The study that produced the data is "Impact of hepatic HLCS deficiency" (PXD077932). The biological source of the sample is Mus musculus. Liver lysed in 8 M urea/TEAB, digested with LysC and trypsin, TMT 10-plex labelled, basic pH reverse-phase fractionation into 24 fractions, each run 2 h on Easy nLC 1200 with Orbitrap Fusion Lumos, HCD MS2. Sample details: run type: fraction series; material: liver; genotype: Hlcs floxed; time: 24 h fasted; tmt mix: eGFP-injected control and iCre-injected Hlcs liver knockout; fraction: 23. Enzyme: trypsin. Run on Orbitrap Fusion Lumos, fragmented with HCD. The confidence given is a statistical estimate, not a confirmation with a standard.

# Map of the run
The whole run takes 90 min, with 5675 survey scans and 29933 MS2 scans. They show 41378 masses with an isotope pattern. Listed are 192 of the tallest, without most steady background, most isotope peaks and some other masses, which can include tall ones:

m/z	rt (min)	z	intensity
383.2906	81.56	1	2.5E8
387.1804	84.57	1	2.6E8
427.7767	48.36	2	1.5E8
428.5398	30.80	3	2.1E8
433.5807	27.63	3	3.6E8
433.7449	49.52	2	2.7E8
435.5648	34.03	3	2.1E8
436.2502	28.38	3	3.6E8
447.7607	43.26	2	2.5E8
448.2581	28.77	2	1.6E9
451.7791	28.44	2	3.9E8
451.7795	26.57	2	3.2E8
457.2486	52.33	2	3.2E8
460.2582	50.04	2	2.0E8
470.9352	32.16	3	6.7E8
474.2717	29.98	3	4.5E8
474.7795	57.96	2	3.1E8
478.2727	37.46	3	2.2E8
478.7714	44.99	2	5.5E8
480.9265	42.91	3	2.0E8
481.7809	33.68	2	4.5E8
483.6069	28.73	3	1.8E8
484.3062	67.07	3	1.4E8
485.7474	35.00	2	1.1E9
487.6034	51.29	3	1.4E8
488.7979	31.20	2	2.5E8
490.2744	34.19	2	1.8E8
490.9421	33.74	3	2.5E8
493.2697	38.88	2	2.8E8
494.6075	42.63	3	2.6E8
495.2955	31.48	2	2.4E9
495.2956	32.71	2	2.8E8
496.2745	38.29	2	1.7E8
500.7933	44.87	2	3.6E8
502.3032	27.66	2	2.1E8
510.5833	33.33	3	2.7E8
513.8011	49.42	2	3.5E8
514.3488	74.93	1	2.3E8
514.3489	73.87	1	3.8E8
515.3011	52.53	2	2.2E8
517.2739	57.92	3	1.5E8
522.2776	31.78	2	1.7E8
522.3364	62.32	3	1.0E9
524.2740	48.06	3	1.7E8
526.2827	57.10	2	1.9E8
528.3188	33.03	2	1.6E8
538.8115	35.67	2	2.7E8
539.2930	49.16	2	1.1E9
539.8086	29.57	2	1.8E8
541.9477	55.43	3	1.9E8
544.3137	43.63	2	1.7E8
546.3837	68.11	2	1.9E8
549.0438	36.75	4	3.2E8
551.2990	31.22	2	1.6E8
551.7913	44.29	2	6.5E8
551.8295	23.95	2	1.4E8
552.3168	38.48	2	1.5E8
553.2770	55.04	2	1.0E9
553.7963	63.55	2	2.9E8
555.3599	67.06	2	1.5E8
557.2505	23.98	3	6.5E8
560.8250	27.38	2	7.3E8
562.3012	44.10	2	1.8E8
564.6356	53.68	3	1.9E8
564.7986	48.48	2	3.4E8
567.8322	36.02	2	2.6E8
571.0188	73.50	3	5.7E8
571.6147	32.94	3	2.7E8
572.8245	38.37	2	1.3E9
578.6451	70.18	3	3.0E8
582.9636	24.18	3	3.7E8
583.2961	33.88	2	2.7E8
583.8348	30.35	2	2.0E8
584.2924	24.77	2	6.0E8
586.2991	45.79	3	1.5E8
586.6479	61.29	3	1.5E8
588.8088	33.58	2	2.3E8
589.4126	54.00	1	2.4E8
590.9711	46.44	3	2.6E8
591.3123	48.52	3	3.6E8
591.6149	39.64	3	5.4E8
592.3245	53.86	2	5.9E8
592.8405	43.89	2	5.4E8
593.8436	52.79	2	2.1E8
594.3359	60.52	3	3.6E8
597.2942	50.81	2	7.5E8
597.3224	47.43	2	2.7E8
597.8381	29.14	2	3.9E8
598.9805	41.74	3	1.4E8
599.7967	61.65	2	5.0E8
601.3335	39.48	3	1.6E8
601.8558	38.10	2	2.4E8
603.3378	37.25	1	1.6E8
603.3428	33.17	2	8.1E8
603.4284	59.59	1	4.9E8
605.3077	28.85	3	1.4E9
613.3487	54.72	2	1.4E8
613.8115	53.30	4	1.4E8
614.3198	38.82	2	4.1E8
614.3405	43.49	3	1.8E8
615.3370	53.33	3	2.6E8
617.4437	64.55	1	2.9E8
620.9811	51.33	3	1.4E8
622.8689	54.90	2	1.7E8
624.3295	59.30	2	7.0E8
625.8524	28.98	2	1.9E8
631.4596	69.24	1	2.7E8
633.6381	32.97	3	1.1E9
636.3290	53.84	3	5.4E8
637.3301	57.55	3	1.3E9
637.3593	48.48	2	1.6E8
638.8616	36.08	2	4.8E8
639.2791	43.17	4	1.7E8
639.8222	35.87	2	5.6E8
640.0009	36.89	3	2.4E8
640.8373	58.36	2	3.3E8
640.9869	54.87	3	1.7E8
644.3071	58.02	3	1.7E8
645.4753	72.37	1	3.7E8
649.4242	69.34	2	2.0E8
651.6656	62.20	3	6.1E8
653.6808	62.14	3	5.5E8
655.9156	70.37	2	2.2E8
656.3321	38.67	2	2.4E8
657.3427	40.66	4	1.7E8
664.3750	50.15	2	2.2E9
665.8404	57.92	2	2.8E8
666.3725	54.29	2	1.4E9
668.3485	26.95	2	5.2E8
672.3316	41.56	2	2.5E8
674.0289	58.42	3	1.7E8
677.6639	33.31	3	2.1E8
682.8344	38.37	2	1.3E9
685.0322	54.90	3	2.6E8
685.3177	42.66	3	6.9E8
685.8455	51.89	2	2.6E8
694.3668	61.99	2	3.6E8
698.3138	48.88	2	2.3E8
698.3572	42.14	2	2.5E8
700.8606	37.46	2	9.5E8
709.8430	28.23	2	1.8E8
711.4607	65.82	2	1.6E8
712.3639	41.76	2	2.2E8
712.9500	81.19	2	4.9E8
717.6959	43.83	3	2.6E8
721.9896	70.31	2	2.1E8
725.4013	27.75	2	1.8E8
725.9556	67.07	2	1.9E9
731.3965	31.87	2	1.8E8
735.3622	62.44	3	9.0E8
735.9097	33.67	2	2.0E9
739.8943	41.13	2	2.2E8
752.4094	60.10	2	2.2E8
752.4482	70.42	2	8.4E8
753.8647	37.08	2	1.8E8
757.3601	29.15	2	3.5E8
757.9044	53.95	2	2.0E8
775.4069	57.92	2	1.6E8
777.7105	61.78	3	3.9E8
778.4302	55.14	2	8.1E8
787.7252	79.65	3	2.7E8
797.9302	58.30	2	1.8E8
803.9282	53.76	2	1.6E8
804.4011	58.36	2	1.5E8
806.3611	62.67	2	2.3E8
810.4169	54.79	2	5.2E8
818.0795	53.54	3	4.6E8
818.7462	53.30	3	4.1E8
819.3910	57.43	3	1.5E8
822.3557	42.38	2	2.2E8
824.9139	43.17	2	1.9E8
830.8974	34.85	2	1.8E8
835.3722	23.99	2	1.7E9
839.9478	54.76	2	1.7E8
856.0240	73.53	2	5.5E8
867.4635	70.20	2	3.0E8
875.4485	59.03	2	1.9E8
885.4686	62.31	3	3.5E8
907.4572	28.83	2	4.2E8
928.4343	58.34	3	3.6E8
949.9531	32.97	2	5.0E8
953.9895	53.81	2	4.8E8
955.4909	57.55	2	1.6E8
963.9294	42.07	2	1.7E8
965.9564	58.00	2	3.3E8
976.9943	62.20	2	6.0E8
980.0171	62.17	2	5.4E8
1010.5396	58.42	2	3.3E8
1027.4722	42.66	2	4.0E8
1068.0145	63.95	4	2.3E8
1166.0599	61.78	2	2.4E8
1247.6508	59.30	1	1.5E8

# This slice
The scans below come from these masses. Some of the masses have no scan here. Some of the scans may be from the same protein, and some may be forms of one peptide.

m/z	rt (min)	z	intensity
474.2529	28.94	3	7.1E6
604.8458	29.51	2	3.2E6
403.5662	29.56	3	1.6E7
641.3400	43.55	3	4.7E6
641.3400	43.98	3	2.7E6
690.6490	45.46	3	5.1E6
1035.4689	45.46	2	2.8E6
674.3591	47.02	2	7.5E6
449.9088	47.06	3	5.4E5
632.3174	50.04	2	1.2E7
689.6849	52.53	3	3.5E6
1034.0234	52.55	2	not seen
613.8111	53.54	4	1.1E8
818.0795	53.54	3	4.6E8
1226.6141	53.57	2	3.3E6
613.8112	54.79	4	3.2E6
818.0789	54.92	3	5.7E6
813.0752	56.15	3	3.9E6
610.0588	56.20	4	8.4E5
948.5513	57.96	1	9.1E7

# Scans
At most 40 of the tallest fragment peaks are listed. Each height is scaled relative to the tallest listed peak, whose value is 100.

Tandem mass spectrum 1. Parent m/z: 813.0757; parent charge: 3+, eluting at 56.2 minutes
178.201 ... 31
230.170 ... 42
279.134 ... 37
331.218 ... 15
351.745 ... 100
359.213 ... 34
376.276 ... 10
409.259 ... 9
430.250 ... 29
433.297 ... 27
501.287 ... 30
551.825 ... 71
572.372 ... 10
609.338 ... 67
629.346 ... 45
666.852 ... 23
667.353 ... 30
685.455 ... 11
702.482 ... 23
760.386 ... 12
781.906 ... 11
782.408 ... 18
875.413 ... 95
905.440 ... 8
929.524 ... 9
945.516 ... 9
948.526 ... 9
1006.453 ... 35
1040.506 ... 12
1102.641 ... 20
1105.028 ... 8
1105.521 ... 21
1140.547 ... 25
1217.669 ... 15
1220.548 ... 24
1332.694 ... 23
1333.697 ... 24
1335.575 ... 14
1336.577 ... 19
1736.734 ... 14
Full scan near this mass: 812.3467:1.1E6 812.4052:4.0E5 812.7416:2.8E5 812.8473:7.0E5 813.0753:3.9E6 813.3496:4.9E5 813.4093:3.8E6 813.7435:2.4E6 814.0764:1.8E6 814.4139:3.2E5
Peptide call: [TMT6plex]-EAAQMDMVN[Deamidated]DGVEDLRGK[TMT6plex]
Probability: 99%
Other candidates: n/a
From: Glutathione S-transferase P 1 (Gstp1, P19157)
Explained peaks:
178.201 ... 31 <?>
230.170 ... 42 <whole tag>
279.134 ... 37 <?>
331.218 ... 15 <a1>
351.745 ... 100 <y4^2>
359.213 ... 34 <b1>
376.276 ... 10 <y1>
409.259 ... 9 <y5^2>
430.250 ... 29 <b2>
433.297 ... 27 <y2>
501.287 ... 30 <b3>
551.825 ... 71 <y8^2>
572.372 ... 10 <y3-17>
609.338 ... 67 <y9^2>
629.346 ... 45 <b4>
666.852 ... 23 <y10^2>
667.353 ... 30 <y10^2 13C>
685.455 ... 11 <y4-17>
702.482 ... 23 <y4>
760.386 ... 12 <b5>
781.906 ... 11 <y12^2>
782.408 ... 18 <y12^2 13C>
875.413 ... 95 <b6>
905.440 ... 8 <?>
929.524 ... 9 <y6-17>
945.516 ... 9 <?>
948.526 ... 9 <?>
1006.453 ... 35 <b7>
1040.506 ... 12 <?>
1102.641 ... 20 <y8>
1105.028 ... 8 <?>
1105.521 ... 21 <b8>
1140.547 ... 25 <?>
1217.669 ... 15 <y9>
1220.548 ... 24 <b9>
1332.694 ... 23 <y10>
1333.697 ... 24 <y10 13C>
1335.575 ... 14 <b10>
1336.577 ... 19 <b10 13C>
1736.734 ... 14 <?>

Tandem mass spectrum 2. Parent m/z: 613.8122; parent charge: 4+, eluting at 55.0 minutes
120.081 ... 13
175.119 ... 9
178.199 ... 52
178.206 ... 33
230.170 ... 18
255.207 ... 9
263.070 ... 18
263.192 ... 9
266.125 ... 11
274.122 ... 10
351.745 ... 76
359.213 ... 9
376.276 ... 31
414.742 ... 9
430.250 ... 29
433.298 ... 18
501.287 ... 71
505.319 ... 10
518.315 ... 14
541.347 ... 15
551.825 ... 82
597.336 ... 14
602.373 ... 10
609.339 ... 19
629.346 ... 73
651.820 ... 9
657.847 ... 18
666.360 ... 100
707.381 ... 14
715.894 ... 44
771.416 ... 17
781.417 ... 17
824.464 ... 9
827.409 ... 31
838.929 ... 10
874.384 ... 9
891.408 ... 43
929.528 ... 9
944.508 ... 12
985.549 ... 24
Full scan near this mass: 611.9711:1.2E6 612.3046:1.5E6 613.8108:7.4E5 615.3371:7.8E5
Compared with scan 1, the neutral mass is about 15.01 Da heavier. The peaks in common include that scan's b2, b3, b4, y1, y2, y4^2, y8^2 and y9^2.
Peptide call: [TMT6plex]-EAAQM[Oxidation]DMVNDGVEDLRGK[TMT6plex]
Probability: 99%
Other candidates: n/a
From: Glutathione S-transferase P 1 (Gstp1, P19157)
Explained peaks:
120.081 ... 13 <?>
175.119 ... 9 <?>
178.199 ... 52 <?>
178.206 ... 33 <?>
230.170 ... 18 <whole tag>
255.207 ... 9 <?>
263.070 ... 18 <int(M[Oxidation]D)>
263.192 ... 9 <?>
266.125 ... 11 <?>
274.122 ... 10 <?>
351.745 ... 76 <y4^2>
359.213 ... 9 <b1>
376.276 ... 31 <y1>
414.742 ... 9 <?>
430.250 ... 29 <b2>
433.298 ... 18 <y2>
501.287 ... 71 <b3>
505.319 ... 10 <?>
518.315 ... 14 <?>
541.347 ... 15 <?>
551.825 ... 82 <y8^2>
597.336 ... 14 <?>
602.373 ... 10 <?>
609.339 ... 19 <y9^2>
629.346 ... 73 <b4>
651.820 ... 9 <?>
657.847 ... 18 <y10-17^2>
666.360 ... 100 <y10^2>
707.381 ... 14 <y11-17^2>
715.894 ... 44 <y11^2>
771.416 ... 17 <?>
781.417 ... 17 <y12^2>
824.464 ... 9 <?>
827.409 ... 31 <b6-64>
838.929 ... 10 <y13^2>
874.384 ... 9 <b6-17>
891.408 ... 43 <b6>
929.528 ... 9 <y6-17>
944.508 ... 12 <?>
985.549 ... 24 <?>

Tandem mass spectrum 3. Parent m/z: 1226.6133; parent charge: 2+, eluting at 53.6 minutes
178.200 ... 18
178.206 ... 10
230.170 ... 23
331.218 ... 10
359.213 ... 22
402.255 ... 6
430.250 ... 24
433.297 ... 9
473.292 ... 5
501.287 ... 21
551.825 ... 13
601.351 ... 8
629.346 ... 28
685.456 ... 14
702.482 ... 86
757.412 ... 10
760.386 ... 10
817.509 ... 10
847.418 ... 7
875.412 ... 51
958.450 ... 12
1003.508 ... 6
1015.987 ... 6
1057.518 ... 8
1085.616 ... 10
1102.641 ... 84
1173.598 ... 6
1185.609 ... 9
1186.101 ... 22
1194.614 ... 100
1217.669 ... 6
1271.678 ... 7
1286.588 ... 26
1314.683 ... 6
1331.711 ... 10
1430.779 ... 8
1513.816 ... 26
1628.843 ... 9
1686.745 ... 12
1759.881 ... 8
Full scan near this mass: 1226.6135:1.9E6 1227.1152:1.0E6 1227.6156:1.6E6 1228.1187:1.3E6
Same neutral mass as scan 2, at another charge. A modification may sit on another residue here, which would move the fragments between the two sites. Shared peaks include scan 2's b1, b2, b3, b4 and y2.
Peptide call: [TMT6plex]-EAAQMDM[Oxidation]VNDGVEDLRGK[TMT6plex]
Probability: 99%
Other candidates: n/a
From: Glutathione S-transferase P 1 (Gstp1, P19157)
Explained peaks:
178.200 ... 18 <?>
178.206 ... 10 <?>
230.170 ... 23 <whole tag>
331.218 ... 10 <a1>
359.213 ... 22 <b1>
402.255 ... 6 <a2>
430.250 ... 24 <b2>
433.297 ... 9 <y2>
473.292 ... 5 <a3>
501.287 ... 21 <b3>
551.825 ... 13 <?>
601.351 ... 8 <a4>
629.346 ... 28 <b4>
685.456 ... 14 <y4-17>
702.482 ... 86 <y4>
757.412 ... 10 <?>
760.386 ... 10 <b5>
817.509 ... 10 <y5>
847.418 ... 7 <a6>
875.412 ... 51 <b6>
958.450 ... 12 <b7-64>
1003.508 ... 6 <?>
1015.987 ... 6 <?>
1057.518 ... 8 <b8-64>
1085.616 ... 10 <y8-17>
1102.641 ... 84 <y8>
1173.598 ... 6 <?>
1185.609 ... 9 <?>
1186.101 ... 22 <?>
1194.614 ... 100 <prec-64^2>
1217.669 ... 6 <y9>
1271.678 ... 7 <?>
1286.588 ... 26 <b10-64>
1314.683 ... 6 <y10-17>
1331.711 ... 10 <y10>
1430.779 ... 8 <y11>
1513.816 ... 26 <y12-64>
1628.843 ... 9 <y13-64>
1686.745 ... 12 <b14-64>
1759.881 ... 8 <y14-64>

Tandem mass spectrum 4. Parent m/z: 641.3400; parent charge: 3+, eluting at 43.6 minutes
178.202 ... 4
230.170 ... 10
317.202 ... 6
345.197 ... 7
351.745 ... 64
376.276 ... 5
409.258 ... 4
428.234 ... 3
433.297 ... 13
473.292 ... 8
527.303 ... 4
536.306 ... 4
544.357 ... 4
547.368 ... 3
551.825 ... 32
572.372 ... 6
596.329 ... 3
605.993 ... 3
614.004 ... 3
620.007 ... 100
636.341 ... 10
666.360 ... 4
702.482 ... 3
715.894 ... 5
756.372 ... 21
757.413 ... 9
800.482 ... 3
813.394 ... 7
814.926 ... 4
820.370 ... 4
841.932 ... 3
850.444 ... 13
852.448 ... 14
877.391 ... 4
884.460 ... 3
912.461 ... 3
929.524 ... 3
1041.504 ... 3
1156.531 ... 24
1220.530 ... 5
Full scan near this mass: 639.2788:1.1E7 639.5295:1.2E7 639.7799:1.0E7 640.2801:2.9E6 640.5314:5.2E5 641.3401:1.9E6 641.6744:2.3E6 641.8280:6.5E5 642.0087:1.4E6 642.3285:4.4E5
Compared with scan 3, the neutral mass is about 530.21 Da lighter. Recurring here: scan 3's y2 and y4. Moved by the same mass: scan 3's b6 to 345.197 (b1 here).
Peptide call: [TMT6plex]-DM[Oxidation]VNDGVEDLRGK[TMT6plex]
Probability: 99%
Other candidates: n/a
From: Glutathione S-transferase P 1 (Gstp1, P19157) (or a close relative)
Explained peaks:
178.202 ... 4 <?>
230.170 ... 10 <whole tag>
317.202 ... 6 <a1>
345.197 ... 7 <b1>
351.745 ... 64 <y4^2>
376.276 ... 5 <y1>
409.258 ... 4 <y5^2>
428.234 ... 3 <b2-64>
433.297 ... 13 <y2>
473.292 ... 8 <?>
527.303 ... 4 <b3-64>
536.306 ... 4 <?>
544.357 ... 4 <?>
547.368 ... 3 <?>
551.825 ... 32 <y8^2>
572.372 ... 6 <y3-17>
596.329 ... 3 <?>
605.993 ... 3 <?>
614.004 ... 3 <?>
620.007 ... 100 <prec-64^3>
636.341 ... 10 <?>
666.360 ... 4 <y10^2>
702.482 ... 3 <y4>
715.894 ... 5 <y11^2>
756.372 ... 21 <b5-64>
757.413 ... 9 <?>
800.482 ... 3 <y5-17>
813.394 ... 7 <b6-64>
814.926 ... 4 <?>
820.370 ... 4 <b5>
841.932 ... 3 <?>
850.444 ... 13 <?>
852.448 ... 14 <?>
877.391 ... 4 <b6>
884.460 ... 3 <?>
912.461 ... 3 <b7-64>
929.524 ... 3 <y6-17>
1041.504 ... 3 <b8-64>
1156.531 ... 24 <b9-64>
1220.530 ... 5 <b9>

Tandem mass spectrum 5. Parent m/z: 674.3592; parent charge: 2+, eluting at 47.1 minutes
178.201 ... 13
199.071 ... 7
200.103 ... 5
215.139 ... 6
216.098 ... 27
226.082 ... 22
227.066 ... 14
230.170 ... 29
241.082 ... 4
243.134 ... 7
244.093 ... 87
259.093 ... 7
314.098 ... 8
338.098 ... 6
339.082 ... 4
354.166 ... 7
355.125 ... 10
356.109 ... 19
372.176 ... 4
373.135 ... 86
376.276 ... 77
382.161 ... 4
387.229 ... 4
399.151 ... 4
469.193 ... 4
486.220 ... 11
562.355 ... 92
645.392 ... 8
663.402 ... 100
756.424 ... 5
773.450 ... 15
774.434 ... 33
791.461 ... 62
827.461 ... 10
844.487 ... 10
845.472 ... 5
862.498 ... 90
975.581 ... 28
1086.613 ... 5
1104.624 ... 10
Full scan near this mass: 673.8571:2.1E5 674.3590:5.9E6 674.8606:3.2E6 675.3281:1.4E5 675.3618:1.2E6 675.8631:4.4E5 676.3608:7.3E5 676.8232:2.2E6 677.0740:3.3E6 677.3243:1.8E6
Peptide call: NEELAQTWK[TMT6plex]
Probability: 99%
Other candidates: n/a
From: Nuclear protein localization protein 4 homolog (Nploc4, P60670)
Explained peaks:
178.201 ... 13 <?>
199.071 ... 7 <?>
200.103 ... 5 <int(AQ)>
215.139 ... 6 <int(EL-28)>
216.098 ... 27 <a2>
226.082 ... 22 <b2-18>
227.066 ... 14 <b2-17>
230.170 ... 29 <whole tag>
241.082 ... 4 <int(EE-18)>
243.134 ... 7 <int(EL)>
244.093 ... 87 <b2>
259.093 ... 7 <int(EE)>
314.098 ... 8 <?>
338.098 ... 6 <?>
339.082 ... 4 <?>
354.166 ... 7 <int(EEL-18)>
355.125 ... 10 <b3-18>
356.109 ... 19 <b3-17>
372.176 ... 4 <int(EEL)>
373.135 ... 86 <b3>
376.276 ... 77 <y1>
382.161 ... 4 <?>
387.229 ... 4 <y4-18^2>
399.151 ... 4 <?>
469.193 ... 4 <b4-17>
486.220 ... 11 <b4>
562.355 ... 92 <y2>
645.392 ... 8 <y3-18>
663.402 ... 100 <y3>
756.424 ... 5 <?>
773.450 ... 15 <y4-18>
774.434 ... 33 <y4-17>
791.461 ... 62 <y4>
827.461 ... 10 <?>
844.487 ... 10 <y5-18>
845.472 ... 5 <y5-17>
862.498 ... 90 <y5>
975.581 ... 28 <y6>
1086.613 ... 5 <y7-18>
1104.624 ... 10 <y7>

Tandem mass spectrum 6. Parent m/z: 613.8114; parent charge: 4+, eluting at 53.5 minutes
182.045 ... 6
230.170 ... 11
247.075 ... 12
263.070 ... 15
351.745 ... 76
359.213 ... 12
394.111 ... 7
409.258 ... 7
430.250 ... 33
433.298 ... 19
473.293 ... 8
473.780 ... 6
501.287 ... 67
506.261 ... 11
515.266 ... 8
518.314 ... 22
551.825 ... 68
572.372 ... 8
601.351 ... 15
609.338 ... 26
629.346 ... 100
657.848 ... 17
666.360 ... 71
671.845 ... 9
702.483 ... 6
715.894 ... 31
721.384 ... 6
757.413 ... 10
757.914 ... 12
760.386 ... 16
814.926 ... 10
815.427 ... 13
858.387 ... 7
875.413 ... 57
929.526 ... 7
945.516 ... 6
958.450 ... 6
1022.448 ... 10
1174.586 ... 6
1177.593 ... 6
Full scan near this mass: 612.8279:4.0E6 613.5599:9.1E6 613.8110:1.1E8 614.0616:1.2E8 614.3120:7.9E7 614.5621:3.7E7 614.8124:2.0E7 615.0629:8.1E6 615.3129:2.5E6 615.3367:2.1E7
The same precursor as scan 2. A modification may sit on another residue here, which would move the fragments between the two sites. Shared peaks include scan 2's b3, b4, y2, y4^2, y8^2, y9^2, y10^2 and y11^2.
Peptide call: [TMT6plex]-EAAQMDM[Oxidation]VNDGVEDLRGK[TMT6plex]
Probability: 99%
Other candidates: n/a
From: Glutathione S-transferase P 1 (Gstp1, P19157)
Explained peaks:
182.045 ... 6 <?>
230.170 ... 11 <whole tag>
247.075 ... 12 <int(MD)>
263.070 ... 15 <int(DM[Oxidation])>
351.745 ... 76 <y4^2>
359.213 ... 12 <b1>
394.111 ... 7 <int(MDM[Oxidation])>
409.258 ... 7 <y5^2>
430.250 ... 33 <b2>
433.298 ... 19 <y2>
473.293 ... 8 <a3>
473.780 ... 6 <y6^2>
501.287 ... 67 <b3>
506.261 ... 11 <?>
515.266 ... 8 <?>
518.314 ... 22 <?>
551.825 ... 68 <y8^2>
572.372 ... 8 <y3-17>
601.351 ... 15 <a4>
609.338 ... 26 <y9^2>
629.346 ... 100 <b4>
657.848 ... 17 <y10-17^2>
666.360 ... 71 <y10^2>
671.845 ... 9 <?>
702.483 ... 6 <y4>
715.894 ... 31 <y11^2>
721.384 ... 6 <?>
757.413 ... 10 <?>
757.914 ... 12 <?>
760.386 ... 16 <b5>
814.926 ... 10 <?>
815.427 ... 13 <?>
858.387 ... 7 <b6-17>
875.413 ... 57 <b6>
929.526 ... 7 <y6-17>
945.516 ... 6 <?>
958.450 ... 6 <b7-64>
1022.448 ... 10 <b7>
1174.586 ... 6 <?>
1177.593 ... 6 <?>

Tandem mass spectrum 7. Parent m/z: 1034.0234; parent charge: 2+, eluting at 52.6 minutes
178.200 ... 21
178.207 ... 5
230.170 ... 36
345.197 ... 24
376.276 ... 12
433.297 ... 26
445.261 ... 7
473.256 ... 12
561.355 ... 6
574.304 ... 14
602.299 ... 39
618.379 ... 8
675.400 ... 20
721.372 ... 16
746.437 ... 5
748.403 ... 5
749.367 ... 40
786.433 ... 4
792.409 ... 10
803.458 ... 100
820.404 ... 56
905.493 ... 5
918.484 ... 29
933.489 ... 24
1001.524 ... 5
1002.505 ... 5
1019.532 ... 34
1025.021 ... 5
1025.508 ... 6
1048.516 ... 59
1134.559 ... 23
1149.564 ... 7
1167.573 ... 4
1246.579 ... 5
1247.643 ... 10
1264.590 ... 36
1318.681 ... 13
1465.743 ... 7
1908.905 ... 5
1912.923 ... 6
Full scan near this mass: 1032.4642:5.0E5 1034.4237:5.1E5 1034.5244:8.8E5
Peptide call: [TMT6plex]-DQEFAIDTN[Deamidated]GAGGQGK[TMT6plex]
Probability: 99%
Other candidates: n/a
From: Filamin-B (Flnb, Q80X90)
Explained peaks:
178.200 ... 21 <?>
178.207 ... 5 <?>
230.170 ... 36 <whole tag>
345.197 ... 24 <b1>
376.276 ... 12 <y1>
433.297 ... 26 <y2>
445.261 ... 7 <a2>
473.256 ... 12 <b2>
561.355 ... 6 <y3>
574.304 ... 14 <a3>
602.299 ... 39 <b3>
618.379 ... 8 <y4>
675.400 ... 20 <y5>
721.372 ... 16 <a4>
746.437 ... 5 <y6>
748.403 ... 5 <?>
749.367 ... 40 <b4>
786.433 ... 4 <y7-17>
792.409 ... 10 <a5>
803.458 ... 100 <y7>
820.404 ... 56 <b5>
905.493 ... 5 <a6>
918.484 ... 29 <y8>
933.489 ... 24 <b6>
1001.524 ... 5 <y9-18>
1002.505 ... 5 <y9-17>
1019.532 ... 34 <y9>
1025.021 ... 5 <prec-18^2>
1025.508 ... 6 <prec-17^2>
1048.516 ... 59 <b7>
1134.559 ... 23 <y10>
1149.564 ... 7 <b8>
1167.573 ... 4 <?>
1246.579 ... 5 <b9-18>
1247.643 ... 10 <y11>
1264.590 ... 36 <b9>
1318.681 ... 13 <y12>
1465.743 ... 7 <y13>
1908.905 ... 5 <?>
1912.923 ... 6 <?>

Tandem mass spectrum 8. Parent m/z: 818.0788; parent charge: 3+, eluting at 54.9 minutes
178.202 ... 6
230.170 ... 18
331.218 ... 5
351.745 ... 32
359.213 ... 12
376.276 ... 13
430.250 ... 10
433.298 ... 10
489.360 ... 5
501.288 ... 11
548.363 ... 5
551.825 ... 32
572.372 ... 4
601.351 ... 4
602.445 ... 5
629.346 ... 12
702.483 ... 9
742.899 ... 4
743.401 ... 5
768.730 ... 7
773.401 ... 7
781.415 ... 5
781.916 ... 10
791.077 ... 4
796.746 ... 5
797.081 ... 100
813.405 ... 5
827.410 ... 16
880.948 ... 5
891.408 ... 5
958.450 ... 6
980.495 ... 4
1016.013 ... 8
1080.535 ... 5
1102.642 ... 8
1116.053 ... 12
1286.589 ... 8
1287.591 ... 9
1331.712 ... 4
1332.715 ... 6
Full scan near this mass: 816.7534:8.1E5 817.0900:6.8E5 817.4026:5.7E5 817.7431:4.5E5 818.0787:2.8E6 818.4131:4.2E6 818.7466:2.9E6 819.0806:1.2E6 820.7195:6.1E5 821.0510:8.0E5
The same neutral mass as scan 6, at another charge. A modification may sit on another residue here, which would move the fragments between the two sites. The peaks in common include that scan's b1, b2, b3, b4, y2, y4, y4^2 and y8^2.
Peptide call: [TMT6plex]-EAAQM[Oxidation]DMVNDGVEDLRGK[TMT6plex]
Probability: 99%
Other candidates: n/a
From: Glutathione S-transferase P 1 (Gstp1, P19157)
Explained peaks:
178.202 ... 6 <?>
230.170 ... 18 <whole tag>
331.218 ... 5 <a1>
351.745 ... 32 <y4^2>
359.213 ... 12 <b1>
376.276 ... 13 <y1>
430.250 ... 10 <b2>
433.298 ... 10 <y2>
489.360 ... 5 <?>
501.288 ... 11 <b3>
548.363 ... 5 <?>
551.825 ... 32 <y8^2>
572.372 ... 4 <y3-17>
601.351 ... 4 <a4>
602.445 ... 5 <?>
629.346 ... 12 <b4>
702.483 ... 9 <y4>
742.899 ... 4 <?>
743.401 ... 5 <?>
768.730 ... 7 <?>
773.401 ... 7 <?>
781.415 ... 5 <y12^2>
781.916 ... 10 <?>
791.077 ... 4 <?>
796.746 ... 5 <prec-64^3>
797.081 ... 100 <?>
813.405 ... 5 <?>
827.410 ... 16 <b6-64>
880.948 ... 5 <?>
891.408 ... 5 <b6>
958.450 ... 6 <b7-64>
980.495 ... 4 <?>
1016.013 ... 8 <?>
1080.535 ... 5 <?>
1102.642 ... 8 <y8>
1116.053 ... 12 <?>
1286.589 ... 8 <b10-64>
1287.591 ... 9 <b10-64 13C>
1331.712 ... 4 <y10>
1332.715 ... 6 <y10 13C>

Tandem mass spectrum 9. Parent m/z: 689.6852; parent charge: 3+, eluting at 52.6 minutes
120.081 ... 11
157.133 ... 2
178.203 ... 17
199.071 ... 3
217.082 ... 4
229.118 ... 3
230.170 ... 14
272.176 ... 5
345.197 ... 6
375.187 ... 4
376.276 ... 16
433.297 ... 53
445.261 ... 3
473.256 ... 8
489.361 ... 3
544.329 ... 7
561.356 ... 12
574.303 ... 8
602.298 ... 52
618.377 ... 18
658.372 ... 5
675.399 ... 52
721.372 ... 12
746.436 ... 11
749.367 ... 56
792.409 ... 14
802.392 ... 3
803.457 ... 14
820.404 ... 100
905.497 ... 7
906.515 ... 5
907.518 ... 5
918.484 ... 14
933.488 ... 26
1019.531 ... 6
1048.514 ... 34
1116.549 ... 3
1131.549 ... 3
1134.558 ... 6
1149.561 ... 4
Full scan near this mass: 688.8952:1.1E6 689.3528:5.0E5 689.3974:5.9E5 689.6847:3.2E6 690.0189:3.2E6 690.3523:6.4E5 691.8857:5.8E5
The same neutral mass as scan 7, in a different charge state and at about the same time. Shared peaks include that scan's y3, y4, y5, y6, y7, y8, y9 and y10.
Peptide call: [TMT6plex]-DQEFAIDTN[Deamidated]GAGGQGK[TMT6plex]
Probability: 99%
Other candidates: n/a
From: Filamin-B (Flnb, Q80X90)
Explained peaks:
120.081 ... 11 <immonium F>
157.133 ... 2 <?>
178.203 ... 17 <?>
199.071 ... 3 <int(DT-18)>
217.082 ... 4 <int(DT)>
229.118 ... 3 <int(ID)>
230.170 ... 14 <whole tag>
272.176 ... 5 <?>
345.197 ... 6 <b1>
375.187 ... 4 <?>
376.276 ... 16 <y1>
433.297 ... 53 <y2>
445.261 ... 3 <a2>
473.256 ... 8 <b2>
489.361 ... 3 <?>
544.329 ... 7 <y3-17>
561.356 ... 12 <y3>
574.303 ... 8 <a3>
602.298 ... 52 <b3>
618.377 ... 18 <y4>
658.372 ... 5 <y5-17>
675.399 ... 52 <y5>
721.372 ... 12 <a4>
746.436 ... 11 <y6>
749.367 ... 56 <b4>
792.409 ... 14 <a5>
802.392 ... 3 <b5-18>
803.457 ... 14 <y7>
820.404 ... 100 <b5>
905.497 ... 7 <a6>
906.515 ... 5 <?>
907.518 ... 5 <?>
918.484 ... 14 <y8>
933.488 ... 26 <b6>
1019.531 ... 6 <y9>
1048.514 ... 34 <b7>
1116.549 ... 3 <y10-18>
1131.549 ... 3 <b8-18>
1134.558 ... 6 <y10>
1149.561 ... 4 <b8>

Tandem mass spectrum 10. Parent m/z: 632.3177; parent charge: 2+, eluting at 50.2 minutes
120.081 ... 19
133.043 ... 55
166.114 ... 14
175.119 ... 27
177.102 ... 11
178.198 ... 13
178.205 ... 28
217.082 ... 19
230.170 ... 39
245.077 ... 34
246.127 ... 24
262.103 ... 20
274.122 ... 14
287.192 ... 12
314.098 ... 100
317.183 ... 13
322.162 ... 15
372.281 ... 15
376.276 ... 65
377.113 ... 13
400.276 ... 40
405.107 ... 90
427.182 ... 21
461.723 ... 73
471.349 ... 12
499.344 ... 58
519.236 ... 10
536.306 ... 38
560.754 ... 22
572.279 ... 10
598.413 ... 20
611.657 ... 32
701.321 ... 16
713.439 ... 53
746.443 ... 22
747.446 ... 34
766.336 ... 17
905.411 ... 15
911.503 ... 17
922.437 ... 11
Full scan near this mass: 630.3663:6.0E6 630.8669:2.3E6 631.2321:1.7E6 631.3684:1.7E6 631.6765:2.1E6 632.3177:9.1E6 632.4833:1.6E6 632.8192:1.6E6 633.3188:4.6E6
Peptide call: DEC[Carbamidomethyl]LLPC[Carbamidomethyl]K[TMT6plex]
Probability: 98%
Other candidates: n/a
From: Nuclear protein localization protein 4 homolog (Nploc4, P60670)
Explained peaks:
120.081 ... 19 <?>
133.043 ... 55 <immonium C(cam)>
166.114 ... 14 <?>
175.119 ... 27 <?>
177.102 ... 11 <?>
178.198 ... 13 <?>
178.205 ... 28 <?>
217.082 ... 19 <a2>
230.170 ... 39 <whole tag>
245.077 ... 34 <b2>
246.127 ... 24 <?>
262.103 ... 20 <?>
274.122 ... 14 <?>
287.192 ... 12 <?>
314.098 ... 100 <?>
317.183 ... 13 <?>
322.162 ... 15 <?>
372.281 ... 15 <?>
376.276 ... 65 <y1>
377.113 ... 13 <a3>
400.276 ... 40 <?>
405.107 ... 90 <b3>
427.182 ... 21 <?>
461.723 ... 73 <?>
471.349 ... 12 <?>
499.344 ... 58 <?>
519.236 ... 10 <?>
536.306 ... 38 <y2>
560.754 ... 22 <?>
572.279 ... 10 <?>
598.413 ... 20 <?>
611.657 ... 32 <?>
701.321 ... 16 <?>
713.439 ... 53 <?>
746.443 ... 22 <y4>
747.446 ... 34 <?>
766.336 ... 17 <?>
905.411 ... 15 <?>
911.503 ... 17 <?>
922.437 ... 11 <?>

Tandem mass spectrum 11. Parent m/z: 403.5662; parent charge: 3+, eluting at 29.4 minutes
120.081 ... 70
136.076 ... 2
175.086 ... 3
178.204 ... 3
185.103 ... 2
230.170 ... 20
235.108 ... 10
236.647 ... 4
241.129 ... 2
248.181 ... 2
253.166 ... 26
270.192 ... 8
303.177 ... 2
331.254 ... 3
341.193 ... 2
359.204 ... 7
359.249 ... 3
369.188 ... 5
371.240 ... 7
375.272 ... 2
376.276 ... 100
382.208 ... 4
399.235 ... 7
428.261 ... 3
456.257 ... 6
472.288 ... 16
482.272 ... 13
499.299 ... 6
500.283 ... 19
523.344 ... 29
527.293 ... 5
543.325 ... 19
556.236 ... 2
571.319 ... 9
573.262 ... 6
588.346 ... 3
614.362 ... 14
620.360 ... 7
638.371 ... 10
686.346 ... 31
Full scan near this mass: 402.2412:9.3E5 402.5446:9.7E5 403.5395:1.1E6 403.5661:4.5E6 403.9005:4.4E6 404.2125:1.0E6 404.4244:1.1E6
Peptide call: IRETADFK[TMT6plex]
Probability: 99%
Other candidates: n/a
From: Filamin-B (Flnb, Q80X90)
Explained peaks:
120.081 ... 70 <immonium F>
136.076 ... 2 <?>
175.086 ... 3 <?>
178.204 ... 3 <?>
185.103 ... 2 <?>
230.170 ... 20 <whole tag>
235.108 ... 10 <?>
236.647 ... 4 <?>
241.129 ... 2 <?>
248.181 ... 2 <?>
253.166 ... 26 <b2-17>
270.192 ... 8 <b2>
303.177 ... 2 <?>
331.254 ... 3 <?>
341.193 ... 2 <?>
359.204 ... 7 <?>
359.249 ... 3 <y1-17>
369.188 ... 5 <?>
371.240 ... 7 <a3>
375.272 ... 2 <?>
376.276 ... 100 <y1>
382.208 ... 4 <b3-17>
399.235 ... 7 <b3>
428.261 ... 3 <?>
456.257 ... 6 <?>
472.288 ... 16 <a4>
482.272 ... 13 <b4-18>
499.299 ... 6 <?>
500.283 ... 19 <b4>
523.344 ... 29 <y2>
527.293 ... 5 <?>
543.325 ... 19 <a5>
556.236 ... 2 <?>
571.319 ... 9 <b5>
573.262 ... 6 <?>
588.346 ... 3 <?>
614.362 ... 14 <?>
620.360 ... 7 <y3-18>
638.371 ... 10 <y3>
686.346 ... 31 <b6>

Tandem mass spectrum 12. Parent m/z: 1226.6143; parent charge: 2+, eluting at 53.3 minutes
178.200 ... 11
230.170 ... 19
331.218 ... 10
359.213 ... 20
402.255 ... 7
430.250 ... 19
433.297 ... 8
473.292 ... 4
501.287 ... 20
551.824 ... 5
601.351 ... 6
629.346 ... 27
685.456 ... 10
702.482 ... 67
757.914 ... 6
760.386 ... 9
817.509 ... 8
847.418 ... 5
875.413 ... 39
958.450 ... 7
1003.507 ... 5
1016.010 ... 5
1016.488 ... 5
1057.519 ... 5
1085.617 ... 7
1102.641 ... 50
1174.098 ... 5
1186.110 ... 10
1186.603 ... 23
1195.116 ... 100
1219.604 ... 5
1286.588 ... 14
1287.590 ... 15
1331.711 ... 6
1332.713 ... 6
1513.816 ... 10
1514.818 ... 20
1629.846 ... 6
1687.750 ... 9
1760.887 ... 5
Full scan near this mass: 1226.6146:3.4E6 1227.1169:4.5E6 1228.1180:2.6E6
Same neutral mass as scan 8, at another charge, but 2 min earlier. A modification may sit on another residue here, which would move the fragments between the two sites. Shared peaks include that scan's b1, b2, b3, b4, y2, y4, y8 and y10.
Peptide call: [TMT6plex]-EAAQMDM[Oxidation]VNDGVEDLRGK[TMT6plex]
Probability: 99%
Other candidates: n/a
From: Glutathione S-transferase P 1 (Gstp1, P19157)
Explained peaks:
178.200 ... 11 <?>
230.170 ... 19 <whole tag>
331.218 ... 10 <a1>
359.213 ... 20 <b1>
402.255 ... 7 <a2>
430.250 ... 19 <b2>
433.297 ... 8 <y2>
473.292 ... 4 <a3>
501.287 ... 20 <b3>
551.824 ... 5 <?>
601.351 ... 6 <a4>
629.346 ... 27 <b4>
685.456 ... 10 <y4-17>
702.482 ... 67 <y4>
757.914 ... 6 <?>
760.386 ... 9 <b5>
817.509 ... 8 <y5>
847.418 ... 5 <a6>
875.413 ... 39 <b6>
958.450 ... 7 <b7-64>
1003.507 ... 5 <?>
1016.010 ... 5 <?>
1016.488 ... 5 <?>
1057.519 ... 5 <b8-64>
1085.617 ... 7 <y8-17>
1102.641 ... 50 <y8>
1174.098 ... 5 <?>
1186.110 ... 10 <?>
1186.603 ... 23 <?>
1195.116 ... 100 <?>
1219.604 ... 5 <?>
1286.588 ... 14 <b10-64>
1287.590 ... 15 <b10-64 13C>
1331.711 ... 6 <y10>
1332.713 ... 6 <y10 13C>
1513.816 ... 10 <y12-64>
1514.818 ... 20 <?>
1629.846 ... 6 <?>
1687.750 ... 9 <?>
1760.887 ... 5 <?>

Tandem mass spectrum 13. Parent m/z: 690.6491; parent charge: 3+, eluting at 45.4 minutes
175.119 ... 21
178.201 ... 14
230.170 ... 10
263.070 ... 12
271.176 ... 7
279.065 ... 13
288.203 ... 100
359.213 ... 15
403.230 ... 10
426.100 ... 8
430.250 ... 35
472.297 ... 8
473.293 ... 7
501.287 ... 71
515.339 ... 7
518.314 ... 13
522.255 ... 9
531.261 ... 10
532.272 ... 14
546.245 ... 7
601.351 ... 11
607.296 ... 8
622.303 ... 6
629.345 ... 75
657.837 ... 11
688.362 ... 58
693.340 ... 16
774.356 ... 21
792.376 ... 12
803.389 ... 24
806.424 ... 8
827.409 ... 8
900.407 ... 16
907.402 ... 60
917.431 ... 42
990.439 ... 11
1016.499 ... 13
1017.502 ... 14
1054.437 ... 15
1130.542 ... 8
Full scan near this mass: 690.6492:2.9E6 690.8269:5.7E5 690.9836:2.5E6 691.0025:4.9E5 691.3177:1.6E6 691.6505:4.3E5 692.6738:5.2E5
Compared with scan 3, this peptide measures about 382.29 Da lighter. Recurring here: scan 3's b1, b2, b3 and b4.
Peptide call: [TMT6plex]-EAAQM[Oxidation]DM[Dioxidation]VNDGVEDLR
Probability: 85%
Other candidates: n/a
From: Glutathione S-transferase P 1 (Gstp1, P19157)
Explained peaks:
175.119 ... 21 <y1>
178.201 ... 14 <?>
230.170 ... 10 <whole tag>
263.070 ... 12 <int(M[Oxidation]D)>
271.176 ... 7 <y2-17>
279.065 ... 13 <int(DM[Dioxidation])>
288.203 ... 100 <y2>
359.213 ... 15 <b1>
403.230 ... 10 <y3>
426.100 ... 8 <int(M[Oxidation]DM[Dioxidation])>
430.250 ... 35 <b2>
472.297 ... 8 <?>
473.293 ... 7 <a3>
501.287 ... 71 <b3>
515.339 ... 7 <?>
518.314 ... 13 <?>
522.255 ... 9 <?>
531.261 ... 10 <?>
532.272 ... 14 <y4>
546.245 ... 7 <?>
601.351 ... 11 <a4>
607.296 ... 8 <?>
622.303 ... 6 <?>
629.345 ... 75 <b4>
657.837 ... 11 <?>
688.362 ... 58 <y6>
693.340 ... 16 <?>
774.356 ... 21 <?>
792.376 ... 12 <?>
803.389 ... 24 <y7>
806.424 ... 8 <?>
827.409 ... 8 <b6-64>
900.407 ... 16 <y8-17>
907.402 ... 60 <?>
917.431 ... 42 <y8>
990.439 ... 11 <b7-64>
1016.499 ... 13 <y9>
1017.502 ... 14 <y9 13C>
1054.437 ... 15 <b7>
1130.542 ... 8 <?>

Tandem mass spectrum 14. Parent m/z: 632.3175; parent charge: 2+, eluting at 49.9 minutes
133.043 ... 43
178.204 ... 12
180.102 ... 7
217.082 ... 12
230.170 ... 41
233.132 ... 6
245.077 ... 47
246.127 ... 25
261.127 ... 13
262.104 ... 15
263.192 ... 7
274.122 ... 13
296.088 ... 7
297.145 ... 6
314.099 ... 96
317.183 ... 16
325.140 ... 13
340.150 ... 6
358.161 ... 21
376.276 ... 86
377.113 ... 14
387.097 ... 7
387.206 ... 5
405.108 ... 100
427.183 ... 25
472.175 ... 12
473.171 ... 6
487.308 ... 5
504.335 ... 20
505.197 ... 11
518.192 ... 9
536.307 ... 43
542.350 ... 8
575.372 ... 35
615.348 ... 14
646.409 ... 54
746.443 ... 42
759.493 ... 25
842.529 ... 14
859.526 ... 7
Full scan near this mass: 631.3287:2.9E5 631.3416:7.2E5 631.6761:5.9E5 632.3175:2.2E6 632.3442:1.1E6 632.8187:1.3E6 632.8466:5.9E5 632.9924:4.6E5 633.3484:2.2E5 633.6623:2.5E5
The same precursor as scan 10 and at about the same time. Shared peaks include scan 10's b2, b3, y1, y2 and y4.
Peptide call: DEC[Carbamidomethyl]LLPC[Carbamidomethyl]K[TMT6plex]
Probability: 98%
Other candidates: n/a
From: Nuclear protein localization protein 4 homolog (Nploc4, P60670)
Explained peaks:
133.043 ... 43 <immonium C(cam)>
178.204 ... 12 <?>
180.102 ... 7 <?>
217.082 ... 12 <a2>
230.170 ... 41 <whole tag>
233.132 ... 6 <?>
245.077 ... 47 <b2>
246.127 ... 25 <?>
261.127 ... 13 <?>
262.104 ... 15 <?>
263.192 ... 7 <?>
274.122 ... 13 <?>
296.088 ... 7 <?>
297.145 ... 6 <?>
314.099 ... 96 <?>
317.183 ... 16 <?>
325.140 ... 13 <?>
340.150 ... 6 <?>
358.161 ... 21 <?>
376.276 ... 86 <y1>
377.113 ... 14 <a3>
387.097 ... 7 <b3-18>
387.206 ... 5 <int(C[Carbamidomethyl]LL)>
405.108 ... 100 <b3>
427.183 ... 25 <?>
472.175 ... 12 <?>
473.171 ... 6 <?>
487.308 ... 5 <?>
504.335 ... 20 <?>
505.197 ... 11 <?>
518.192 ... 9 <b4>
536.307 ... 43 <y2>
542.350 ... 8 <?>
575.372 ... 35 <?>
615.348 ... 14 <y3-18>
646.409 ... 54 <?>
746.443 ... 42 <y4>
759.493 ... 25 <?>
842.529 ... 14 <?>
859.526 ... 7 <y5>

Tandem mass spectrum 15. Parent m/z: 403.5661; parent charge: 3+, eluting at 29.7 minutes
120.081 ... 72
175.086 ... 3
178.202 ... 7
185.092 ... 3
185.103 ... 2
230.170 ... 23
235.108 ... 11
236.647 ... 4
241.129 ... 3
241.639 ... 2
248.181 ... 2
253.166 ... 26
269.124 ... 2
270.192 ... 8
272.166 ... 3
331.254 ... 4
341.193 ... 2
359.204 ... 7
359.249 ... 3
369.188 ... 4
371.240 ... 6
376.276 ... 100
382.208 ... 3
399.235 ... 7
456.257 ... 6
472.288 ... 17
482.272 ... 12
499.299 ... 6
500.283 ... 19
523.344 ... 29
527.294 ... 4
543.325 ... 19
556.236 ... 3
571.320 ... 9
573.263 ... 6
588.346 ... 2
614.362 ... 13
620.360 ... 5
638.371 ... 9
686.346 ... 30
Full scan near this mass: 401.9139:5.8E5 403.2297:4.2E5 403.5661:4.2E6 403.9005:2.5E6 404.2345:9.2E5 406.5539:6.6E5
Same precursor as scan 11 and at about the same time. Shared peaks include that scan's b2, b3, b4, b5, b6, y1, y2 and y3.
Peptide call: IRETADFK[TMT6plex]
Probability: 99%
Other candidates: n/a
From: Filamin-B (Flnb, Q80X90)
Explained peaks:
120.081 ... 72 <immonium F>
175.086 ... 3 <?>
178.202 ... 7 <?>
185.092 ... 3 <?>
185.103 ... 2 <?>
230.170 ... 23 <whole tag>
235.108 ... 11 <?>
236.647 ... 4 <?>
241.129 ... 3 <?>
241.639 ... 2 <b4-18^2>
248.181 ... 2 <?>
253.166 ... 26 <b2-17>
269.124 ... 2 <?>
270.192 ... 8 <b2>
272.166 ... 3 <?>
331.254 ... 4 <?>
341.193 ... 2 <?>
359.204 ... 7 <?>
359.249 ... 3 <y1-17>
369.188 ... 4 <?>
371.240 ... 6 <a3>
376.276 ... 100 <y1>
382.208 ... 3 <b3-17>
399.235 ... 7 <b3>
456.257 ... 6 <?>
472.288 ... 17 <a4>
482.272 ... 12 <b4-18>
499.299 ... 6 <?>
500.283 ... 19 <b4>
523.344 ... 29 <y2>
527.294 ... 4 <?>
543.325 ... 19 <a5>
556.236 ... 3 <?>
571.320 ... 9 <b5>
573.263 ... 6 <?>
588.346 ... 2 <?>
614.362 ... 13 <?>
620.360 ... 5 <y3-18>
638.371 ... 9 <y3>
686.346 ... 30 <b6>

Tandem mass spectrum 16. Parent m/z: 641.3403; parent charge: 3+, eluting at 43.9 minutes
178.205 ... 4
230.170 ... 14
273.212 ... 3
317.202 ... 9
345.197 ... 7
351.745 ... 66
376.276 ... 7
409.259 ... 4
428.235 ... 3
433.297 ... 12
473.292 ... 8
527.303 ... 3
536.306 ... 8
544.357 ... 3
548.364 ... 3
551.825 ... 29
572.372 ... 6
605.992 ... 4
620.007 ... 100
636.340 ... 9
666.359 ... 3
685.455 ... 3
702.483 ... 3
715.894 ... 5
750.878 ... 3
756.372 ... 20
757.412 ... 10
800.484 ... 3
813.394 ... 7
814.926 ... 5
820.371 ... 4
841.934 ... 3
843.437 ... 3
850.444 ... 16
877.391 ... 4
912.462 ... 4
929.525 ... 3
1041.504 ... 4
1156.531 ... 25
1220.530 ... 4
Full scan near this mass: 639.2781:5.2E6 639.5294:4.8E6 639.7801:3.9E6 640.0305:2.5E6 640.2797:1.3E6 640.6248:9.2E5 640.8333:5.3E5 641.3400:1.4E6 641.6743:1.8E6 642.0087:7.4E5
The same precursor as scan 4 and at about the same time. Recurring here: that scan's y1, y2, y4, y4^2, y5^2, y8^2, y10^2 and y11^2.
Peptide call: [TMT6plex]-DM[Oxidation]VNDGVEDLRGK[TMT6plex]
Probability: 99%
Other candidates: n/a
From: Glutathione S-transferase P 1 (Gstp1, P19157) (or a close relative)
Explained peaks:
178.205 ... 4 <?>
230.170 ... 14 <whole tag>
273.212 ... 3 <?>
317.202 ... 9 <a1>
345.197 ... 7 <b1>
351.745 ... 66 <y4^2>
376.276 ... 7 <y1>
409.259 ... 4 <y5^2>
428.235 ... 3 <b2-64>
433.297 ... 12 <y2>
473.292 ... 8 <?>
527.303 ... 3 <b3-64>
536.306 ... 8 <?>
544.357 ... 3 <?>
548.364 ... 3 <?>
551.825 ... 29 <y8^2>
572.372 ... 6 <y3-17>
605.992 ... 4 <?>
620.007 ... 100 <prec-64^3>
636.340 ... 9 <?>
666.359 ... 3 <y10^2>
685.455 ... 3 <y4-17>
702.483 ... 3 <y4>
715.894 ... 5 <y11^2>
750.878 ... 3 <?>
756.372 ... 20 <b5-64>
757.412 ... 10 <?>
800.484 ... 3 <y5-17>
813.394 ... 7 <b6-64>
814.926 ... 5 <?>
820.371 ... 4 <b5>
841.934 ... 3 <?>
843.437 ... 3 <?>
850.444 ... 16 <?>
877.391 ... 4 <b6>
912.462 ... 4 <b7-64>
929.525 ... 3 <y6-17>
1041.504 ... 4 <b8-64>
1156.531 ... 25 <b9-64>
1220.530 ... 4 <b9>

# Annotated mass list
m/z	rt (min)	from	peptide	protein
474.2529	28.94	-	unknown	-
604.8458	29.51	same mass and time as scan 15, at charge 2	IRETADFK[TMT6plex]	Flnb
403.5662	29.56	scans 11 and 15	IRETADFK[TMT6plex]	Flnb
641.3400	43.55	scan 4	[TMT6plex]-DM[Oxidation]VNDGVEDLRGK[TMT6plex]	Gstp1 (or a close relative)
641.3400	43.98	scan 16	[TMT6plex]-DM[Oxidation]VNDGVEDLRGK[TMT6plex]	Gstp1 (or a close relative)
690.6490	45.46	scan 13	[TMT6plex]-EAAQM[Oxidation]DM[Dioxidation]VNDGVEDLR	Gstp1
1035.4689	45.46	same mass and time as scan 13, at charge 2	[TMT6plex]-EAAQM[Oxidation]DM[Dioxidation]VNDGVEDLR	Gstp1
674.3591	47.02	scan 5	NEELAQTWK[TMT6plex]	Nploc4
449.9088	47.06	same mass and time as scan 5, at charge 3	NEELAQTWK[TMT6plex]	Nploc4
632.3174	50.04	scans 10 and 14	DEC[Carbamidomethyl]LLPC[Carbamidomethyl]K[TMT6plex]	Nploc4
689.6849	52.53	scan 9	[TMT6plex]-DQEFAIDTN[Deamidated]GAGGQGK[TMT6plex]	Flnb
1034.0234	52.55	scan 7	[TMT6plex]-DQEFAIDTN[Deamidated]GAGGQGK[TMT6plex]	Flnb
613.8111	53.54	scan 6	[TMT6plex]-EAAQMDM[Oxidation]VNDGVEDLRGK[TMT6plex]	Gstp1
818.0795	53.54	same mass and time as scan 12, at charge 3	[TMT6plex]-EAAQMDM[Oxidation]VNDGVEDLRGK[TMT6plex]	Gstp1
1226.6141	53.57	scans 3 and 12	[TMT6plex]-EAAQMDM[Oxidation]VNDGVEDLRGK[TMT6plex]	Gstp1
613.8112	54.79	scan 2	[TMT6plex]-EAAQM[Oxidation]DMVNDGVEDLRGK[TMT6plex]	Gstp1
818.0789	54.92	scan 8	[TMT6plex]-EAAQM[Oxidation]DMVNDGVEDLRGK[TMT6plex]	Gstp1
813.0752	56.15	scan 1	[TMT6plex]-EAAQMDMVN[Deamidated]DGVEDLRGK[TMT6plex]	Gstp1
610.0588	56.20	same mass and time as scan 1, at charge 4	[TMT6plex]-EAAQMDMVN[Deamidated]DGVEDLRGK[TMT6plex]	Gstp1
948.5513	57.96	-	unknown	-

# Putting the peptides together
- Scans 1, 2, 3, 4, 6, 8, 12, 13 and 16: 3 peptides of Glutathione S-transferase P 1 (Gstp1, P19157). These scans cover residues 86-103 of its 210 residues. 1 of the peptides could also come from a close relative.
- Scans 5, 10 and 14: 2 peptides of Nuclear protein localization protein 4 homolog (Nploc4, P60670). These scans cover residues 397-404 and 536-544 of its 608 residues.
- Scans 7, 9, 11 and 15: 2 peptides of Filamin-B (Flnb, Q80X90). These scans cover residues 469-476 and 961-976 of its 2602 residues.